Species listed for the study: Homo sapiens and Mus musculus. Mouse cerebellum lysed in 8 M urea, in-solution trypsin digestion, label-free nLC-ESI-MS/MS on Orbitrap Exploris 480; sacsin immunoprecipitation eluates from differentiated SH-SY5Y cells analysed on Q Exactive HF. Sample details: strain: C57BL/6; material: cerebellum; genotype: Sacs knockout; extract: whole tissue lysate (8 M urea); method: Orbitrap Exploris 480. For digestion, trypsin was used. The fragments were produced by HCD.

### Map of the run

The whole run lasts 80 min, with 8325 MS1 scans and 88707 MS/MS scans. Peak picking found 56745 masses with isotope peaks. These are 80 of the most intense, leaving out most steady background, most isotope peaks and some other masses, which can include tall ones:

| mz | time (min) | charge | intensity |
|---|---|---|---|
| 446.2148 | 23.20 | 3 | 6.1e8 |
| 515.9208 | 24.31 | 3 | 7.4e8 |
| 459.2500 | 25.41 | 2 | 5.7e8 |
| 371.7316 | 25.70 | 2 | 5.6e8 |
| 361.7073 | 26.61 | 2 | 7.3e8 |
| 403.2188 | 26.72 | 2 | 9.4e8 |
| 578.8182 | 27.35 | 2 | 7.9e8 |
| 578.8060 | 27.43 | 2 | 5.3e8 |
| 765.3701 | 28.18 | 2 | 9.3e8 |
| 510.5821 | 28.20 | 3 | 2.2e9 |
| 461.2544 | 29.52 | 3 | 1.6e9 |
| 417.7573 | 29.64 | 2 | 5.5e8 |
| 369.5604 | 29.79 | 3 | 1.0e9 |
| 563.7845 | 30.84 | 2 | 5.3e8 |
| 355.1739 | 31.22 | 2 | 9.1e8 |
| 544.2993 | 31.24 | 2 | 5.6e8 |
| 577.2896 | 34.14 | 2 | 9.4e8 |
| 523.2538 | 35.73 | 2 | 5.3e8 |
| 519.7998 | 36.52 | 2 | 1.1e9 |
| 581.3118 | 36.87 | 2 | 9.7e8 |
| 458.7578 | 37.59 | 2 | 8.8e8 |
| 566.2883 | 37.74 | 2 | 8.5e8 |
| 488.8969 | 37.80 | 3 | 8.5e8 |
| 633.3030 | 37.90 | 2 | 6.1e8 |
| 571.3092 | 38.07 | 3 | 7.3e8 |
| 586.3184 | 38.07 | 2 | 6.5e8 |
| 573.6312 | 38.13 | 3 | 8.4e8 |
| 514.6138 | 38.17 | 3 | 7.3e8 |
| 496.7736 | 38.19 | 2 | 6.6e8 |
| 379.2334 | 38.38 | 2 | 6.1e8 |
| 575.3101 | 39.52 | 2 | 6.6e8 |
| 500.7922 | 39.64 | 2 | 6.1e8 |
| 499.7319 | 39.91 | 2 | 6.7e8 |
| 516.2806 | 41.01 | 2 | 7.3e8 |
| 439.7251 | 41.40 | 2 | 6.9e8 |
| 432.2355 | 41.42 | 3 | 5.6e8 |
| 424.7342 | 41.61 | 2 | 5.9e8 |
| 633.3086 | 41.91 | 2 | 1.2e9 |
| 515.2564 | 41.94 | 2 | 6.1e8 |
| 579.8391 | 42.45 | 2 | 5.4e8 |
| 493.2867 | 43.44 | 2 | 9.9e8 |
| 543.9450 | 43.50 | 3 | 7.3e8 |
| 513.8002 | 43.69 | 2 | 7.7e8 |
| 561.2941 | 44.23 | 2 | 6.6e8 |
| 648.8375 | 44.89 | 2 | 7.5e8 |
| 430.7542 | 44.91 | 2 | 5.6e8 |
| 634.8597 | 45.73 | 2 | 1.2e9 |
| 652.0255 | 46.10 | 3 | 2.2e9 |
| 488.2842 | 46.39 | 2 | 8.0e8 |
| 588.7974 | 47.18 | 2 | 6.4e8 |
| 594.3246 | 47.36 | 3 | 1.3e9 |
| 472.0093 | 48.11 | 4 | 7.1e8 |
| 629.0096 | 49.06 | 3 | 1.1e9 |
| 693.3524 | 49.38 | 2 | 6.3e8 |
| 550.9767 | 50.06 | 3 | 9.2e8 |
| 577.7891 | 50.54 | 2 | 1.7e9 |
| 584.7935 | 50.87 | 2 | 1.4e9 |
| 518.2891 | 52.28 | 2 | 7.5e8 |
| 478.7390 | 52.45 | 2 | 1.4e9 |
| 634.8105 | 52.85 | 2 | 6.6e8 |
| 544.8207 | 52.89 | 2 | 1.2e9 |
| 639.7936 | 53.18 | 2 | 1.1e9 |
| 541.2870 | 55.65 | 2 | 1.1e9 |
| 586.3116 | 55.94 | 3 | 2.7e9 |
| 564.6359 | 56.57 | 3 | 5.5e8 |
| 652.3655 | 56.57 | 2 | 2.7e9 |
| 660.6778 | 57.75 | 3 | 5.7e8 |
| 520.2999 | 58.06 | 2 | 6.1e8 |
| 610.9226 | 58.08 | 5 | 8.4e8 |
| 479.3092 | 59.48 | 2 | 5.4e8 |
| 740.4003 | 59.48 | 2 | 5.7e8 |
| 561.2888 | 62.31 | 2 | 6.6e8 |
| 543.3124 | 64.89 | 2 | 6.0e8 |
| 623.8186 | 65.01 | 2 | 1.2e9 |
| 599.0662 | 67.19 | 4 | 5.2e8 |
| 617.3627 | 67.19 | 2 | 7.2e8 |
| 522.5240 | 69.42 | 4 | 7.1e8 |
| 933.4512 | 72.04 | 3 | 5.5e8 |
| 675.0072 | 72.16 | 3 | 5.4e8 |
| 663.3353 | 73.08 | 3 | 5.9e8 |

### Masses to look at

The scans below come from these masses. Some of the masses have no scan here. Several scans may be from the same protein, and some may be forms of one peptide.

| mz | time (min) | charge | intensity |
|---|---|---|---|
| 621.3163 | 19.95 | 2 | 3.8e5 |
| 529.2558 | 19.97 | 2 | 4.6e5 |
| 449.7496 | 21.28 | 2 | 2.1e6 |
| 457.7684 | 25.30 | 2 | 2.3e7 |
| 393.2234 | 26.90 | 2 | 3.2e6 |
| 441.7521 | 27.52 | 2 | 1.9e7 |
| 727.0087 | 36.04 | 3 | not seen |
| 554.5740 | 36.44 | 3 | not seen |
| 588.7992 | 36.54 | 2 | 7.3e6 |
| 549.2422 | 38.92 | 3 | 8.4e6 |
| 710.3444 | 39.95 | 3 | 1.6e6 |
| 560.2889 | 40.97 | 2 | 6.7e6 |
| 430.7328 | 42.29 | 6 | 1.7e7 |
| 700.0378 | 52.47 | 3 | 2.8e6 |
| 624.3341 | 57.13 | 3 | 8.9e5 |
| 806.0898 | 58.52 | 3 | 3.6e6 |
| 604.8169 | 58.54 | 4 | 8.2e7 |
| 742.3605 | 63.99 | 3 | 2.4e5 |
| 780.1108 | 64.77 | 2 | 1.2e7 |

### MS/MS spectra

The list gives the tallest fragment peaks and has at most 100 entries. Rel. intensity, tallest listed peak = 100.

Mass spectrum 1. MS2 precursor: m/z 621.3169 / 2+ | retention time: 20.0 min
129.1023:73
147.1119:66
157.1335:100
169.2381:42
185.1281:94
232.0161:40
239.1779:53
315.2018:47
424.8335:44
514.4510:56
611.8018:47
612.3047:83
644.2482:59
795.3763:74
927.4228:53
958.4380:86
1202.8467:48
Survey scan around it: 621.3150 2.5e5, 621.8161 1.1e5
ID: ALVYGNHGDPAK, probable, 90%
Identified fragments:
129.1023 → y(1)-18
147.1119 → y(1)
157.1335 → a(2)
185.1281 → b(2)
315.2018 → y(3)
612.3047 → prec-18(2+)
795.3763 → y(8)
927.4228 → b(9)
958.4380 → y(9)

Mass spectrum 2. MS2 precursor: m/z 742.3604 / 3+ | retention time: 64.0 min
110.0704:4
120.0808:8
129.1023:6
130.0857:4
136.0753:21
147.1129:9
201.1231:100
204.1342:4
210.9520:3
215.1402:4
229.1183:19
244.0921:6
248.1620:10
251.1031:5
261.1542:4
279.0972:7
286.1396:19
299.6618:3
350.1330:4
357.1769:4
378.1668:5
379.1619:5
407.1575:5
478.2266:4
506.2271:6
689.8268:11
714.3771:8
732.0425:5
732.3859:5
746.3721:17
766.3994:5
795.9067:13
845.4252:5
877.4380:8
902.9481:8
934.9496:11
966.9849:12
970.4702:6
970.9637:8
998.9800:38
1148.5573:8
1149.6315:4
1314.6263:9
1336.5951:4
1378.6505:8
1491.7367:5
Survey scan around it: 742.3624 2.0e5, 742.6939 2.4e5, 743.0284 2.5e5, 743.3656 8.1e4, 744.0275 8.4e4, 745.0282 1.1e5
ID: DLGADYVLTEEELRM[+15.9949]PETK, secure, 99%
Identified fragments:
129.1023 → y(1)-18
130.0857 → y(1)-17
136.0753 → immonium Y
147.1129 → y(1)
201.1231 → a(2)
215.1402 → int(LT)
229.1183 → b(2)
244.0921 → int(GAD)
248.1620 → y(2)
251.1031 → int(DY-28)
279.0972 → int(DY)
286.1396 → b(3)
350.1330 → int(ADY)
357.1769 → b(4)
378.1668 → int(DYV)
407.1575 → int(GADY)
689.8268 → y(11)(2+)
714.3771 → y(12)-64(2+)
746.3721 → y(12)(2+)
795.9067 → y(13)(2+)
877.4380 → y(14)(2+)
902.9481 → y(15)-64(2+)
934.9496 → y(15)(2+)
966.9849 → y(17)-64(2+)
970.4702 → y(16)(2+)
970.9637 → y(16)(2+) isotope
998.9800 → y(17)(2+)
1148.5573 → y(9)
1378.6505 → y(11)
1491.7367 → y(12)

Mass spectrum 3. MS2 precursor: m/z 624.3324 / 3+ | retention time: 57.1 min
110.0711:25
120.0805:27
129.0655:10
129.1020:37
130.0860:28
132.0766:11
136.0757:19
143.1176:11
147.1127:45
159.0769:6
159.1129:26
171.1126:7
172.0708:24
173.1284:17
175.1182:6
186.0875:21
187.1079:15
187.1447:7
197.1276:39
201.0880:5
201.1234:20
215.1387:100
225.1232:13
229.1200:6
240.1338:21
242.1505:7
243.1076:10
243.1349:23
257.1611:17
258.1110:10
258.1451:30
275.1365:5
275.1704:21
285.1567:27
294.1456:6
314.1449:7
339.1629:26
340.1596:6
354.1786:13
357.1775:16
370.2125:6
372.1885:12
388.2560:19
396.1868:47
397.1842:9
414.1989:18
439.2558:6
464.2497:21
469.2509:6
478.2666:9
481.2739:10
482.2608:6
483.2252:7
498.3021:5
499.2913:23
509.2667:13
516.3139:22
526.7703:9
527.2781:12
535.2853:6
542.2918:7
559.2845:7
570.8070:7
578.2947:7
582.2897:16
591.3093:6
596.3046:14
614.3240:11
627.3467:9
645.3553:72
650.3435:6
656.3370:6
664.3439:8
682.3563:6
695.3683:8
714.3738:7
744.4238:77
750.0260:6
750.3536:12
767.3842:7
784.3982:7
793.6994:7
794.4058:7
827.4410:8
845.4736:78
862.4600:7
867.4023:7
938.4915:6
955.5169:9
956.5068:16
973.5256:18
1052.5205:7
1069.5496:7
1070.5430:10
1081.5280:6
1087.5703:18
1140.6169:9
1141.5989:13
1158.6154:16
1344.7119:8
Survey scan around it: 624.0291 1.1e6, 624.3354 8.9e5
ID: EINGISVANQTVEQLQK, secure, 99%
Identified fragments:
129.1020 → y(1)-18
130.0860 → y(1)-17
143.1176 → int(GI-28)
147.1127 → y(1)
159.1129 → int(SV-28)
171.1126 → int(GI)
172.0708 → int(NG)
173.1284 → int(IS-28)
186.0875 → int(AN)
187.1079 → int(SV)
201.1234 → int(IS)
215.1387 → a(2)
225.1232 → b(2)-18
229.1200 → int(VE)
242.1505 → int(QL)
243.1076 → int(NQ)
243.1349 → b(2)
257.1611 → y(2)-18
258.1451 → y(2)-17
275.1704 → y(2)
285.1567 → int(ING)
314.1449 → int(ANQ)
339.1629 → b(3)-18
357.1775 → b(3)
372.1885 → int(NGIS)
388.2560 → y(3)
396.1868 → b(4)-18
414.1989 → b(4)
478.2666 → y(8)-18(2+)
498.3021 → y(4)-18
499.2913 → y(4)-17
509.2667 → b(5)-18
516.3139 → y(4)
527.2781 → b(5)
535.2853 → y(9)-18(2+)
570.8070 → y(10)-18(2+)
596.3046 → b(6)-18
627.3467 → y(5)-18
645.3553 → y(5)
664.3439 → y(12)-17(2+)
695.3683 → b(7)-18
744.4238 → y(6)
767.3842 → b(8)-17
845.4736 → y(7)
862.4600 → y(16)-18(2+)
955.5169 → y(8)-18
956.5068 → y(8)-17
973.5256 → y(8)
1070.5430 → y(9)-17
1087.5703 → y(9)
1141.5989 → y(10)-17
1158.6154 → y(10)
1344.7119 → y(12)

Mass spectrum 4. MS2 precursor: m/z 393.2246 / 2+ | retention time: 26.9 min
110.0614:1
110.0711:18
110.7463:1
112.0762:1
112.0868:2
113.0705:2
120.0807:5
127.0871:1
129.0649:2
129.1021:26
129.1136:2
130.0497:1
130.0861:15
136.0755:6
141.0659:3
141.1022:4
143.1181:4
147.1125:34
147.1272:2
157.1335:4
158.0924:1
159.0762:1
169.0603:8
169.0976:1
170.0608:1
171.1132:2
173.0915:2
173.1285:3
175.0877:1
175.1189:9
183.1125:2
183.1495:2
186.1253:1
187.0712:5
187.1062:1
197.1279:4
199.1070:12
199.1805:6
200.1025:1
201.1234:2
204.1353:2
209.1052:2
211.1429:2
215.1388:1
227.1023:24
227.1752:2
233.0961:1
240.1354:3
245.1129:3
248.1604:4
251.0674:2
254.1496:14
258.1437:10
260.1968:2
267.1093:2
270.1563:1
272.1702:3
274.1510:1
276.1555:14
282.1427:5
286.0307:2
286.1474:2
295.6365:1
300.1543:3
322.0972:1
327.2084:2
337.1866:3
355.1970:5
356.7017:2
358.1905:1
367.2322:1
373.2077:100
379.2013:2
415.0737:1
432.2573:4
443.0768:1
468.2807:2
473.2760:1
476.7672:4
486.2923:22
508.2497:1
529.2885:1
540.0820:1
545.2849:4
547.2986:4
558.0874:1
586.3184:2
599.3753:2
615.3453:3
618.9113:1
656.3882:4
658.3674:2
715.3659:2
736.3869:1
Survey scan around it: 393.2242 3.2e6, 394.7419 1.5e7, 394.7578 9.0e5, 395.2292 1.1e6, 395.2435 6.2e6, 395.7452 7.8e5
ID: EGILPEK, secure, 98%
Identified fragments:
129.1021 → y(1)-18
130.0861 → y(1)-17
143.1181 → int(GI-28)
147.1125 → y(1)
159.0762 → a(2)
169.0603 → b(2)-18
171.1132 → int(GI)
183.1495 → int(LP-28)
187.0712 → b(2)
199.1070 → int(PE-28)
199.1805 → int(IL-28)
211.1429 → int(LP)
227.1023 → int(PE)
227.1752 → int(IL)
258.1437 → y(2)-18
276.1555 → y(2)
282.1427 → b(3)-18
300.1543 → b(3)
355.1970 → y(3)-18
373.2077 → y(3)
468.2807 → y(4)-18
486.2923 → y(4)
599.3753 → y(5)

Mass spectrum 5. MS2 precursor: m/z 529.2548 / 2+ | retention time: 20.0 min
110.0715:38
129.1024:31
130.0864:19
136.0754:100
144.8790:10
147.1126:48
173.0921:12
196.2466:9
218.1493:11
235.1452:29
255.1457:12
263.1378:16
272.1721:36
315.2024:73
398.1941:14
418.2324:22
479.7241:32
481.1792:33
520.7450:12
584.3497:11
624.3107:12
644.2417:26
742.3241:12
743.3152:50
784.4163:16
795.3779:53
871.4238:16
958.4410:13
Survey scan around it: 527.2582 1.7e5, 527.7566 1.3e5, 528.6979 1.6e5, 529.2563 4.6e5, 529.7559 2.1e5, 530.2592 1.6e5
Against scan 1, this peptide measures about 184.12 Da lighter. The two peak together, so the shorter may have broken off the longer in the ion source. The peaks in common include that scan's y(1), y(3), y(8) and y(9). Shifted by that mass: scan 1's b(9) to 743.3152 (b(7) here).
ID: VYGNHGDPAK, secure, 99%
Identified fragments:
110.0715 → immonium H
129.1024 → y(1)-18
130.0864 → y(1)-17
136.0754 → immonium Y
147.1126 → y(1)
218.1493 → y(2)
235.1452 → a(2)
263.1378 → b(2)
315.2024 → y(3)
398.1941 → y(8)(2+)
479.7241 → y(9)(2+)
520.7450 → prec-17(2+)
624.3107 → y(6)
743.3152 → b(7)
795.3779 → y(8)
958.4410 → y(9)

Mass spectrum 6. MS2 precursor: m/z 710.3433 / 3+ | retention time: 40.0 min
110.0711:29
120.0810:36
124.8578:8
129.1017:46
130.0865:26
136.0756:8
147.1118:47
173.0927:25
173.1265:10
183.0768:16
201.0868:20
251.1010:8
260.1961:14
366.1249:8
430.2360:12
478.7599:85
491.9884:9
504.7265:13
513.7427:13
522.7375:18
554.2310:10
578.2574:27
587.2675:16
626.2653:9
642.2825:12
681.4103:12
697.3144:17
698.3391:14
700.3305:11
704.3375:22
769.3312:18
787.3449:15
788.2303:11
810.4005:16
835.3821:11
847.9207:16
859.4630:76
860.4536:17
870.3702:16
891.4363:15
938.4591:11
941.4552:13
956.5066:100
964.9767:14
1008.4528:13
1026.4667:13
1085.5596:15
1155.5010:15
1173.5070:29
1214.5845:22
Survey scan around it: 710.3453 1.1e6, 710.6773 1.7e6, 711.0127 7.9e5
ID: EAFSHSQKEEPPEMELLK, secure, 99%
Identified fragments:
110.0711 → immonium H
120.0810 → immonium F
129.1017 → y(1)-18
130.0865 → y(1)-17
147.1118 → y(1)
173.0927 → a(2)
183.0768 → b(2)-18
201.0868 → b(2)
260.1961 → y(2)
430.2360 → y(7)(2+)
478.7599 → y(8)(2+)
513.7427 → b(9)-18(2+)
522.7375 → b(9)(2+)
554.2310 → b(5)-18
578.2574 → b(10)-18(2+)
587.2675 → b(10)(2+)
704.3375 → prec-18(3+)
769.3312 → b(7)-18
787.3449 → b(7)
847.9207 → y(14)(2+)
859.4630 → y(7)
870.3702 → b(15)-17(2+)
891.4363 → y(15)(2+)
956.5066 → y(8)
964.9767 → y(16)(2+)
1026.4667 → b(9)-18
1085.5596 → y(9)
1155.5010 → b(10)-18
1173.5070 → b(10)
1214.5845 → y(10)

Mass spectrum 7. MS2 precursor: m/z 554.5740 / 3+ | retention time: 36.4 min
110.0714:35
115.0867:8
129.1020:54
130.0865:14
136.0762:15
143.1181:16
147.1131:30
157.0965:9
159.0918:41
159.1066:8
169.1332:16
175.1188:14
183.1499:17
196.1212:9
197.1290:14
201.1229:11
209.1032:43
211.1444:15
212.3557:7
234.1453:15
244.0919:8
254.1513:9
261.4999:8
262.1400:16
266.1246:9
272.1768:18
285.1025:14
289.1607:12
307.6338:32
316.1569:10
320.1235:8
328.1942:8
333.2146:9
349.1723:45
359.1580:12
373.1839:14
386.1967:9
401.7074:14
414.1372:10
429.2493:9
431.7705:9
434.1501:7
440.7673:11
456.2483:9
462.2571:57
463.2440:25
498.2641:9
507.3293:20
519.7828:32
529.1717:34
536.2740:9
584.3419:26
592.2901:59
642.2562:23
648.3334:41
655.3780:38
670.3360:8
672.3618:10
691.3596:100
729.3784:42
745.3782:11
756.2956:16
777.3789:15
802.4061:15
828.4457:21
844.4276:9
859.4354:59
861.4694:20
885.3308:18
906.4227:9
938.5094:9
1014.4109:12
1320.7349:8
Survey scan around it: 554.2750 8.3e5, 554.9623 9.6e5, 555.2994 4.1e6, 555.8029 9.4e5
ID: M[+15.9949]HEDINEEWISDK, secure, 99%
Identified fragments:
110.0714 → immonium H
129.1020 → y(1)-18
130.0865 → y(1)-17
147.1131 → y(1)
159.0918 → immonium W
262.1400 → y(2)
285.1025 → b(2)
316.1569 → y(5)-17(2+)
349.1723 → y(3)
462.2571 → y(4)
529.1717 → b(4)
642.2562 → b(5)
648.3334 → y(5)
756.2956 → b(6)
777.3789 → y(6)
906.4227 → y(7)
Further peaks fit a co-eluting peptide: KADIGVAM[+15.9949]GIVGSDVSK, charge 3, m/z 554.96; its peaks: y(2) 234.1453, y(3) 333.2146, b(6) 584.3419, y(6) 592.2901, b(7) 655.3780, y(7) 691.3596, b(9) 859.4354, y(9) 861.4694

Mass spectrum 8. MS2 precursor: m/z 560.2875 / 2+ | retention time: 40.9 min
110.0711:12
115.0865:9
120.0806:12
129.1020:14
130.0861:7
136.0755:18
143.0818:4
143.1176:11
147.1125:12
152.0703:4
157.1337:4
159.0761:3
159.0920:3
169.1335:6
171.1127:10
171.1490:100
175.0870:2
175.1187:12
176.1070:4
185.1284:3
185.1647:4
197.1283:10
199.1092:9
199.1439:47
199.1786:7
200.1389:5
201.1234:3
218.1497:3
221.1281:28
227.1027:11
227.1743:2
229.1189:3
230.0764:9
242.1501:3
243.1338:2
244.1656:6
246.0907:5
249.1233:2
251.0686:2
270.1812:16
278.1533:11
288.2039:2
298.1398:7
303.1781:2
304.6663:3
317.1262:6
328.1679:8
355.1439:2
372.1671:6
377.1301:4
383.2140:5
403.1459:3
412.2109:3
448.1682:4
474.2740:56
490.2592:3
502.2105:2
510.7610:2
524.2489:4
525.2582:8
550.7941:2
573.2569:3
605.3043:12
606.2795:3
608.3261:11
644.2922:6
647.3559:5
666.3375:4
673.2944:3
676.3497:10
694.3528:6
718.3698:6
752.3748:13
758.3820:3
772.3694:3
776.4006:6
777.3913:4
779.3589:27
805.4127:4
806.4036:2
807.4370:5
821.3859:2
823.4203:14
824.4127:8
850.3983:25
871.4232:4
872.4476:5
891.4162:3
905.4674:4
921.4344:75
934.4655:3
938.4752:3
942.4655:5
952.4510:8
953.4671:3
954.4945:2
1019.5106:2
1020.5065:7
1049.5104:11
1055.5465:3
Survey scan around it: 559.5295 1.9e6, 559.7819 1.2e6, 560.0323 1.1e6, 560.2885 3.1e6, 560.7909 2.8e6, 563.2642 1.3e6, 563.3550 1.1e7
ID: VVAACAMPVMK, secure, 99%
Identified fragments:
115.0865 → int(AA-28)
129.1020 → y(1)-18
130.0861 → y(1)-17
143.0818 → int(AA)
143.1176 → int(VA-28)
147.1125 → y(1)
169.1335 → int(PV-28)
171.1127 → int(VA)
171.1490 → a(2)
197.1283 → int(PV)
199.1439 → b(2)
242.1501 → int(VAA)
246.0907 → int(AAC)
270.1812 → b(3)
278.1533 → y(2)
317.1262 → int(AACA)
328.1679 → int(MPV)
377.1301 → int(ACAM)
403.1459 → int(CAMP)
474.2740 → y(4)
676.3497 → y(6)
779.3589 → y(7)
824.4127 → b(9)-18
850.3983 → y(8)
921.4344 → y(9)
1020.5065 → y(10)

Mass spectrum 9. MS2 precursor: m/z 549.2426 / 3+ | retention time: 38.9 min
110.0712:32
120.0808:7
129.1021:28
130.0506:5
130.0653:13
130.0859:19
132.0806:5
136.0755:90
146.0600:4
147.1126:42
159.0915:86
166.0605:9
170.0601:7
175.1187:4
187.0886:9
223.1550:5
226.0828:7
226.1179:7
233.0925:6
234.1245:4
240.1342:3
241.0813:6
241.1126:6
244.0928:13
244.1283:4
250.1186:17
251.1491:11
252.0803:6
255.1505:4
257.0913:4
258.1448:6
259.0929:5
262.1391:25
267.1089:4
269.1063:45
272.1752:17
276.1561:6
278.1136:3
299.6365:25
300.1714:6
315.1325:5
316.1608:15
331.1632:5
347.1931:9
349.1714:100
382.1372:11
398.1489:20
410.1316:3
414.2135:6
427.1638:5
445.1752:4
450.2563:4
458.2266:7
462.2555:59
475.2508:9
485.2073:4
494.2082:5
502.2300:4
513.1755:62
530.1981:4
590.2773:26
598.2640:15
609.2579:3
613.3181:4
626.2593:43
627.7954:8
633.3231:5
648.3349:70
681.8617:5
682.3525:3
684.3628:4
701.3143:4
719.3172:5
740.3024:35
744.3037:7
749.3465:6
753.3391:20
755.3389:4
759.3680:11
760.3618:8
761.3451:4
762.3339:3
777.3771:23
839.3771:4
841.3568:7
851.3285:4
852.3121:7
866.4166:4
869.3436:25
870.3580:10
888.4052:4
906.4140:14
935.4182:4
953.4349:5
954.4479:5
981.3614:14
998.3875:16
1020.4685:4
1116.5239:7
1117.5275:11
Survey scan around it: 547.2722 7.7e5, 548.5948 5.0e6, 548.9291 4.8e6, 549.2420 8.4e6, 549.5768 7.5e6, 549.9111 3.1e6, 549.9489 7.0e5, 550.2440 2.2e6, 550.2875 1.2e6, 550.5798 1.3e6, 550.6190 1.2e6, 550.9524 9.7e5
Compared with scan 7, the neutral mass is about 15.99 Da lighter. Shared peaks include that scan's y(1), y(2), y(3), y(4), y(5), y(6) and y(7). Moved by the same mass: that scan's b(2) to 269.1063, b(4) to 513.1755, b(5) to 626.2593, b(6) to 740.3024.
ID: MHEDINEEWISDK, secure, 99%
Identified fragments:
110.0712 → immonium H
129.1021 → y(1)-18
130.0859 → y(1)-17
147.1126 → y(1)
159.0915 → immonium W
226.0828 → int(NE-18)
241.0813 → int(EE-18)
241.1126 → a(2)
244.0928 → int(NE)
244.1283 → y(2)-18
257.0913 → b(4)(2+)
259.0929 → int(EE)
262.1391 → y(2)
267.1089 → int(HE)
269.1063 → b(2)
272.1752 → int(WI-28)
300.1714 → int(WI)
316.1608 → y(5)-17(2+)
331.1632 → y(3)-18
349.1714 → y(3)
382.1372 → int(HED)
398.1489 → b(3)
462.2555 → y(4)
502.2300 → int(WISD)
513.1755 → b(4)
598.2640 → a(5)
626.2593 → b(5)
648.3349 → y(5)
740.3024 → b(6)
759.3680 → y(6)-18
777.3771 → y(6)
851.3285 → b(7)-18
852.3121 → b(7)-17
869.3436 → b(7)
888.4052 → y(7)-18
906.4140 → y(7)
981.3614 → b(8)-17
998.3875 → b(8)
1020.4685 → y(8)
1116.5239 → y(9)-17
Further peaks fit a co-eluting peptide: NYLHYSLYDQAEK, charge 3, m/z 548.59; its peaks: y(2) 276.1561, b(2) 278.1136, y(3) 347.1931, y(4) 475.2508, y(5) 590.2773, y(6) 753.3391

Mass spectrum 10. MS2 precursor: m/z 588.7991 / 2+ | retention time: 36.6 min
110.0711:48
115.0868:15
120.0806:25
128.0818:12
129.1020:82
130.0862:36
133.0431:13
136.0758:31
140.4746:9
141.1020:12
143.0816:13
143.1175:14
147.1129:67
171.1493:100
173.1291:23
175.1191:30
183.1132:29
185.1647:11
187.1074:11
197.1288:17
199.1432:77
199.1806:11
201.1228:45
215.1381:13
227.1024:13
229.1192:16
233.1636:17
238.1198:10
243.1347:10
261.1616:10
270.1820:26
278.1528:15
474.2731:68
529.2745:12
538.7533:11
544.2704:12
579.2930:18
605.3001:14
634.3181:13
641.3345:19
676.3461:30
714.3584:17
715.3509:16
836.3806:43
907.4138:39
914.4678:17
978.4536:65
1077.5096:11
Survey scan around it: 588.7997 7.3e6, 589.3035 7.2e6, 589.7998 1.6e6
Compared with scan 8, this peptide measures about 57.02 Da heavier. Shared peaks include that scan's b(2), b(3), y(1), y(2), y(4) and y(6). Shifted by that mass: that scan's y(7) to 836.3806, y(8) to 907.4138, y(9) to 978.4536, y(10) to 1077.5096.
ID: VVAAC[+57.0215]AMPVMK, secure, 99%
Identified fragments:
115.0868 → int(AA-28)
129.1020 → y(1)-18
130.0862 → y(1)-17
133.0431 → immonium C(cam)
143.0816 → int(AA)
147.1129 → y(1)
171.1493 → a(2)
197.1288 → int(PV)
199.1432 → b(2)
270.1820 → b(3)
278.1528 → y(2)
474.2731 → y(4)
676.3461 → y(6)
836.3806 → y(7)
907.4138 → y(8)
978.4536 → y(9)
1077.5096 → y(10)

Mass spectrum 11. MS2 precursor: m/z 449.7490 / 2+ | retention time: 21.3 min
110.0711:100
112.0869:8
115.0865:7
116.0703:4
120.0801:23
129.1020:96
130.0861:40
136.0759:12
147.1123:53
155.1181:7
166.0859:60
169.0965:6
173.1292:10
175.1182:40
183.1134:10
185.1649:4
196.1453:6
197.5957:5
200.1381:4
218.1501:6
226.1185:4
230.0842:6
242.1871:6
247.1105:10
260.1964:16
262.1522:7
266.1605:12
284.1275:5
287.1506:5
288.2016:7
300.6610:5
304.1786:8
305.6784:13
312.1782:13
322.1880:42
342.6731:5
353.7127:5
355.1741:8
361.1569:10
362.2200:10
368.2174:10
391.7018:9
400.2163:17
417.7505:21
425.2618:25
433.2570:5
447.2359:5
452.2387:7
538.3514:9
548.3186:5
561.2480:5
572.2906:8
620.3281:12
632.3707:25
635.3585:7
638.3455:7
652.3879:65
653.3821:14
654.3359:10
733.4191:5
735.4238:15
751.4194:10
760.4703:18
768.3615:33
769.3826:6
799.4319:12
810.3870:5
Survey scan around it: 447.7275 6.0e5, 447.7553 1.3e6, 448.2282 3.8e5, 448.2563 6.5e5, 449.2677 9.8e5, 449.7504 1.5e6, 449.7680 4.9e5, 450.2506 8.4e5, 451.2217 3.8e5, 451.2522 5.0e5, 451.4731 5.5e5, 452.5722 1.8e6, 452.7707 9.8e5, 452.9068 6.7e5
ID: VM[+15.9949]NILHR, secure, 99%
Identified fragments:
110.0711 → immonium H
112.0869 → immonium R-17
175.1182 → y(1)
183.1134 → b(2)-64
247.1105 → b(2)
312.1782 → y(2)
361.1569 → b(3)
368.2174 → y(6)-64(2+)
391.7018 → y(6)-17(2+)
400.2163 → y(6)(2+)
417.7505 → prec-64(2+)
425.2618 → y(3)
538.3514 → y(4)
635.3585 → y(5)-17
652.3879 → y(5)
735.4238 → y(6)-64
799.4319 → y(6)

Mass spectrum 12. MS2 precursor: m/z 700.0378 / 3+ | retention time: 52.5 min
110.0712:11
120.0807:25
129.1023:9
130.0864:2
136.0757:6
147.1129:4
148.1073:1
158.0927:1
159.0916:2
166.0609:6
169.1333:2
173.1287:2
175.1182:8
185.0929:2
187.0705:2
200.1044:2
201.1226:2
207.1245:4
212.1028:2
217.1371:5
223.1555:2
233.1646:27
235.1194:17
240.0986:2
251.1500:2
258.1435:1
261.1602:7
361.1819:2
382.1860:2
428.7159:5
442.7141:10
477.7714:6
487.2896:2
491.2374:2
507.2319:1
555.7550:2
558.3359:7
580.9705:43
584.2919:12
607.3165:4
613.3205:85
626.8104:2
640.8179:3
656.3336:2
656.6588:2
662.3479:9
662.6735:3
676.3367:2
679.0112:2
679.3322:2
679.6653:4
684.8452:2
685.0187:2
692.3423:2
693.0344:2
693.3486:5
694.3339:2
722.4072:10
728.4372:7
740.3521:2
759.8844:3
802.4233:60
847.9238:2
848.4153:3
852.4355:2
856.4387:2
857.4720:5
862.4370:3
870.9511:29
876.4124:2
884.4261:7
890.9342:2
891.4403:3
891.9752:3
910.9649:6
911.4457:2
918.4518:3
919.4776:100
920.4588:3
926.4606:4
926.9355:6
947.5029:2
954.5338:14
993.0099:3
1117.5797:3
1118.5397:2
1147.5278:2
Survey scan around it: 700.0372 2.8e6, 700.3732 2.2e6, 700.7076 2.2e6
ID: LFPHC[+57.0215]GRLYPEGLAQLAR, secure, 99%
Identified fragments:
110.0712 → immonium H
120.0807 → immonium F
136.0757 → immonium Y
158.0927 → y(1)-17
175.1182 → y(1)
187.0705 → int(EG)
200.1044 → int(AQ)
207.1245 → int(PH-28)
233.1646 → a(2)
235.1194 → int(PH)
261.1602 → b(2)
382.1860 → int(FPH)
477.7714 → y(9)(2+)
558.3359 → y(5)
580.9705 → y(15)(3+)
613.3205 → y(16)(3+)
722.4072 → y(13)(2+)
728.4372 → y(7)
802.4233 → y(14)(2+)
857.4720 → y(8)
862.4370 → y(15)-17(2+)
870.9511 → y(15)(2+)
910.9649 → y(16)-17(2+)
918.4518 → b(16)-17(2+)
919.4776 → y(16)(2+)
954.5338 → y(9)
993.0099 → y(17)(2+)

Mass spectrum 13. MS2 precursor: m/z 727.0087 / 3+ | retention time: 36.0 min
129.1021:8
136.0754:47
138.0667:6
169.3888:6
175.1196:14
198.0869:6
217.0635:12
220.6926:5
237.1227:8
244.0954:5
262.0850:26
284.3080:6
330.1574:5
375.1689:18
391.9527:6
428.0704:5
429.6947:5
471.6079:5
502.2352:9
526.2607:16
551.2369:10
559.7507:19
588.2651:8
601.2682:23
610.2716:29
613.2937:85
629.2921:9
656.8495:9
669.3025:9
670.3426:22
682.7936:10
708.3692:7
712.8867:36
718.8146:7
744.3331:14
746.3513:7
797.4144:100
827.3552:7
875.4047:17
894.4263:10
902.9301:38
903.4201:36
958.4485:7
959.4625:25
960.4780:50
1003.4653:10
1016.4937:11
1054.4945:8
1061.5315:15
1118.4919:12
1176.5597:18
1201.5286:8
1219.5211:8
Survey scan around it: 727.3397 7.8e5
ID: M[+15.9949]NISRQEQDTYALSSYTR, secure, 99%
Identified fragments:
136.0754 → immonium Y
175.1196 → y(1)
198.0869 → b(2)-64
262.0850 → b(2)
375.1689 → b(3)
429.6947 → b(7)-17(2+)
502.2352 → b(8)(2+)
526.2607 → y(4)
551.2369 → b(9)-17(2+)
559.7507 → b(9)(2+)
601.2682 → b(5)-17
610.2716 → b(10)(2+)
613.2937 → y(5)
682.7936 → b(11)-18(2+)
708.3692 → y(6)-18
718.8146 → b(12)-17(2+)
746.3513 → b(6)
797.4144 → y(7)
875.4047 → b(7)
894.4263 → y(15)-17(2+)
902.9301 → y(15)(2+)
959.4625 → y(16)(2+)
960.4780 → y(8)
1003.4653 → b(8)
1016.4937 → y(17)(2+)
1054.4945 → b(9)-64
1061.5315 → y(9)
1118.4919 → b(9)
1176.5597 → y(10)
1201.5286 → b(10)-18
1219.5211 → b(10)

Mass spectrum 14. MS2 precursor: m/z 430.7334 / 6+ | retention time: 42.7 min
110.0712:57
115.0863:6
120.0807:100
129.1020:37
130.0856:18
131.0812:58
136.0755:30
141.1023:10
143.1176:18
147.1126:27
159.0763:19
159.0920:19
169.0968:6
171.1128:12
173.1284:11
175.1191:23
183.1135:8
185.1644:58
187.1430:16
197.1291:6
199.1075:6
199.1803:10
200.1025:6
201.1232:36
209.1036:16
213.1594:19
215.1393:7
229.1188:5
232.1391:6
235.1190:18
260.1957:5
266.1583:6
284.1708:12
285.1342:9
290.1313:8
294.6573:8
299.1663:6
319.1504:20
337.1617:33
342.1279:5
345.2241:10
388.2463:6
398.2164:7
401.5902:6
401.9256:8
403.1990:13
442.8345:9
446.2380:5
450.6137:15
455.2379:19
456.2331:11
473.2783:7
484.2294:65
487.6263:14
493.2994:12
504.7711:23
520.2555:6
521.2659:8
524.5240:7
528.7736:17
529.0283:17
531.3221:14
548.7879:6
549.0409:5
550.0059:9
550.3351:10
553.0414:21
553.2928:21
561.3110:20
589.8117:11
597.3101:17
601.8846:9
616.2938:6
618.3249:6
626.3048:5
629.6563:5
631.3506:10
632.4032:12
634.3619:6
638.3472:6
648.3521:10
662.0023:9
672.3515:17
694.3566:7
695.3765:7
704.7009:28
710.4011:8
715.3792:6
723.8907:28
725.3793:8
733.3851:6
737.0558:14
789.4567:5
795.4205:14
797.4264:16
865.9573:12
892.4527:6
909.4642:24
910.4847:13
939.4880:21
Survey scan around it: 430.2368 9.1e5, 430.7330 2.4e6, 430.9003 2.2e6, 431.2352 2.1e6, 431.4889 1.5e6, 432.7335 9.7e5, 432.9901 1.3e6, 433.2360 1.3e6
ID: VLSAPPHFHFGQTNRTPEFLRK, secure, 99%
Identified fragments:
110.0712 → immonium H
120.0807 → immonium F
129.1020 → y(1)-18
130.0856 → y(1)-17
147.1126 → y(1)
185.1644 → a(2)
213.1594 → b(2)
616.2938 → int(PPHFH)
631.3506 → y(10)(2+)
672.3515 → y(16)(3+)
695.3765 → y(11)(2+)
704.7009 → y(17)(3+)
715.3792 → y(12)-17(2+)
723.8907 → y(12)(2+)
737.0558 → y(18)(3+)
789.4567 → y(6)
797.4264 → y(13)(2+)
865.9573 → y(14)(2+)
939.4880 → y(15)(2+)

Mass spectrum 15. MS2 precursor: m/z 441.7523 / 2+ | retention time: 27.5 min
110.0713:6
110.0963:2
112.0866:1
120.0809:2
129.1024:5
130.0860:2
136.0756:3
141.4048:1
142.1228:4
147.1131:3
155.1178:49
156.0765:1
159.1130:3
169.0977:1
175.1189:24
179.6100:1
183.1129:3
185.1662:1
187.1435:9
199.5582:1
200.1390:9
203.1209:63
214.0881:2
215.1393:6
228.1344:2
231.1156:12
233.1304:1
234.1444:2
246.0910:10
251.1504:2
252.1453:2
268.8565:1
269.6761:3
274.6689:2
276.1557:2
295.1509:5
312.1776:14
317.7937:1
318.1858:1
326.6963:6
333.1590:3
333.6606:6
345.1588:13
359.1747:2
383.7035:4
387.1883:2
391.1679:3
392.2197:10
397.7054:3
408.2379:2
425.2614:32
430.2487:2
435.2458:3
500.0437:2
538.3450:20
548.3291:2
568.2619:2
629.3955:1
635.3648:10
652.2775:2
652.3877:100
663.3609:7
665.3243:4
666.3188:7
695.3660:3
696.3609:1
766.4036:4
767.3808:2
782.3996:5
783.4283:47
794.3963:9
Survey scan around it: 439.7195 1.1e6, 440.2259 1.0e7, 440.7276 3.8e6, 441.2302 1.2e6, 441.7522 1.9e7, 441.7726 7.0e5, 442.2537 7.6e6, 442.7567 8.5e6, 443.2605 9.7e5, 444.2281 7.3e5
Compared with scan 11, this peptide measures about 15.99 Da lighter. Recurring here: that scan's y(1), y(2), y(3), y(4) and y(5). Shifted by that mass, divided by the ion's charge: that scan's b(2) to 231.1156, b(3) to 345.1588, y(6) to 783.4283, y(6)(2+) to 392.2197.
ID: VMNILHR, secure, 99%
Identified fragments:
110.0713 → immonium H
112.0866 → immonium R-17
175.1189 → y(1)
200.1390 → int(NI-28)
203.1209 → a(2)
228.1344 → int(NI)
231.1156 → b(2)
246.0910 → int(MN)
251.1504 → int(LH)
269.6761 → y(4)(2+)
295.1509 → y(2)-17
312.1776 → y(2)
318.1858 → y(5)-17(2+)
326.6963 → y(5)(2+)
345.1588 → b(3)
359.1747 → int(MNI)
383.7035 → y(6)-17(2+)
392.2197 → y(6)(2+)
408.2379 → y(3)-17
425.2614 → y(3)
538.3450 → y(4)
635.3648 → y(5)-17
652.3877 → y(5)
766.4036 → y(6)-17
783.4283 → y(6)

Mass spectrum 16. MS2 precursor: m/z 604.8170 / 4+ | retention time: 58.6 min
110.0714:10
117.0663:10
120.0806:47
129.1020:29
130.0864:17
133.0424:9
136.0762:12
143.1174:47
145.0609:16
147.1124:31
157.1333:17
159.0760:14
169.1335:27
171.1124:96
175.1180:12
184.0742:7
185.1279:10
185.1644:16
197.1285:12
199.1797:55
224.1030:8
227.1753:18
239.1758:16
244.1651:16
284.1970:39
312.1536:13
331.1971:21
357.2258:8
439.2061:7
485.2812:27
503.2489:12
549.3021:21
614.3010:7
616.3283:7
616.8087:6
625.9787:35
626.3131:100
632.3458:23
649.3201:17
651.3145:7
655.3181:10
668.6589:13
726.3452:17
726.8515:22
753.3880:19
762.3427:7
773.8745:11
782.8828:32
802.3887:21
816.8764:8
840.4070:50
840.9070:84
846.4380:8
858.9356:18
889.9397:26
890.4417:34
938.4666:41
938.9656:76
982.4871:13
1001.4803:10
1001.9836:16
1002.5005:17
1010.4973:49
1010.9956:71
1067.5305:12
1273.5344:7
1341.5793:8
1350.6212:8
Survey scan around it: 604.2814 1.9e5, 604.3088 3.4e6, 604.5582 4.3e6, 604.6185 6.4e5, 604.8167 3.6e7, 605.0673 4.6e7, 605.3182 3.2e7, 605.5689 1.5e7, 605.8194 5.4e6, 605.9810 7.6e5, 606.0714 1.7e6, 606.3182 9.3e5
ID: VALIGSPVDLTYRYDHLGDSPK, secure, 99%
Identified fragments:
110.0714 → immonium H
129.1020 → y(1)-18
130.0864 → y(1)-17
136.0762 → immonium Y
143.1174 → a(2)
147.1124 → y(1)
171.1124 → b(2)
244.1651 → y(2)
284.1970 → b(3)
312.1536 → int(PVD)
331.1971 → y(3)
503.2489 → y(5)
616.3283 → y(6)
625.9787 → y(16)(3+)
726.3452 → y(12)(2+)
726.8515 → y(12)(2+) isotope
753.3880 → y(7)
782.8828 → y(13)(2+)
840.4070 → y(14)(2+)
840.9070 → y(14)(2+) isotope
889.9397 → y(15)(2+)
890.4417 → y(15)(2+) isotope
938.4666 → y(16)(2+)
938.9656 → y(16)(2+) isotope
1001.4803 → y(18)-18(2+)
1001.9836 → y(18)-17(2+)
1010.4973 → y(18)(2+)
1010.9956 → y(18)(2+) isotope

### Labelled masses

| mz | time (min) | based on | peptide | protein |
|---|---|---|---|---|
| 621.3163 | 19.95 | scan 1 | ALVYGNHGDPAK | Mecr |
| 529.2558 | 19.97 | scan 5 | VYGNHGDPAK | Mecr |
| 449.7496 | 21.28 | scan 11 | VM[+15.9949]NILHR | Ndufs1 |
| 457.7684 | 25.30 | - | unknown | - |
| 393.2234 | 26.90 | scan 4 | EGILPEK | Ensa |
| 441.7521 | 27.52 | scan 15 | VMNILHR | Ndufs1 |
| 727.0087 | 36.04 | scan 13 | M[+15.9949]NISRQEQDTYALSSYTR | Acat1 |
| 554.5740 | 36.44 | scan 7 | M[+15.9949]HEDINEEWISDK | Ndufs1 |
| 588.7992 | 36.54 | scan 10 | VVAAC[+57.0215]AMPVMK | Ndufs1 |
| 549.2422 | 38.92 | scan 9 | MHEDINEEWISDK | Ndufs1 |
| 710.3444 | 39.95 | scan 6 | EAFSHSQKEEPPEMELLK | Trappc8 |
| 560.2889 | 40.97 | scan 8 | VVAACAMPVMK | Ndufs1 |
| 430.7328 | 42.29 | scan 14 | VLSAPPHFHFGQTNRTPEFLRK | Eef1g |
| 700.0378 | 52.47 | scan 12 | LFPHC[+57.0215]GRLYPEGLAQLAR | Atp6v0d1 |
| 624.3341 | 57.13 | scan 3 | EINGISVANQTVEQLQK | Cask |
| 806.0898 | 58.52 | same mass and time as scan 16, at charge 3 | VALIGSPVDLTYRYDHLGDSPK | Ndufs1 |
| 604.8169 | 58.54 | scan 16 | VALIGSPVDLTYRYDHLGDSPK | Ndufs1 |
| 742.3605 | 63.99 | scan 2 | DLGADYVLTEEELRM[+15.9949]PETK | Mecr |
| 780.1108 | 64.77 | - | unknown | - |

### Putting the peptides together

- Scans 1, 2 and 5: 3 peptides of Enoyl-[acyl-carrier-protein] reductase, mitochondrial (Mecr, Q9DCS3). These scans cover residues 45-56 and 230-248 of its 373 residues.
- Scans 7, 8, 9, 10, 11, 15 and 16: 4 peptides of NADH-ubiquinone oxidoreductase 75 kDa subunit, mitochondrial (Ndufs1, Q91VD9). These scans cover residues 88-98, 277-289, 429-450 and 512-518 of its 727 residues.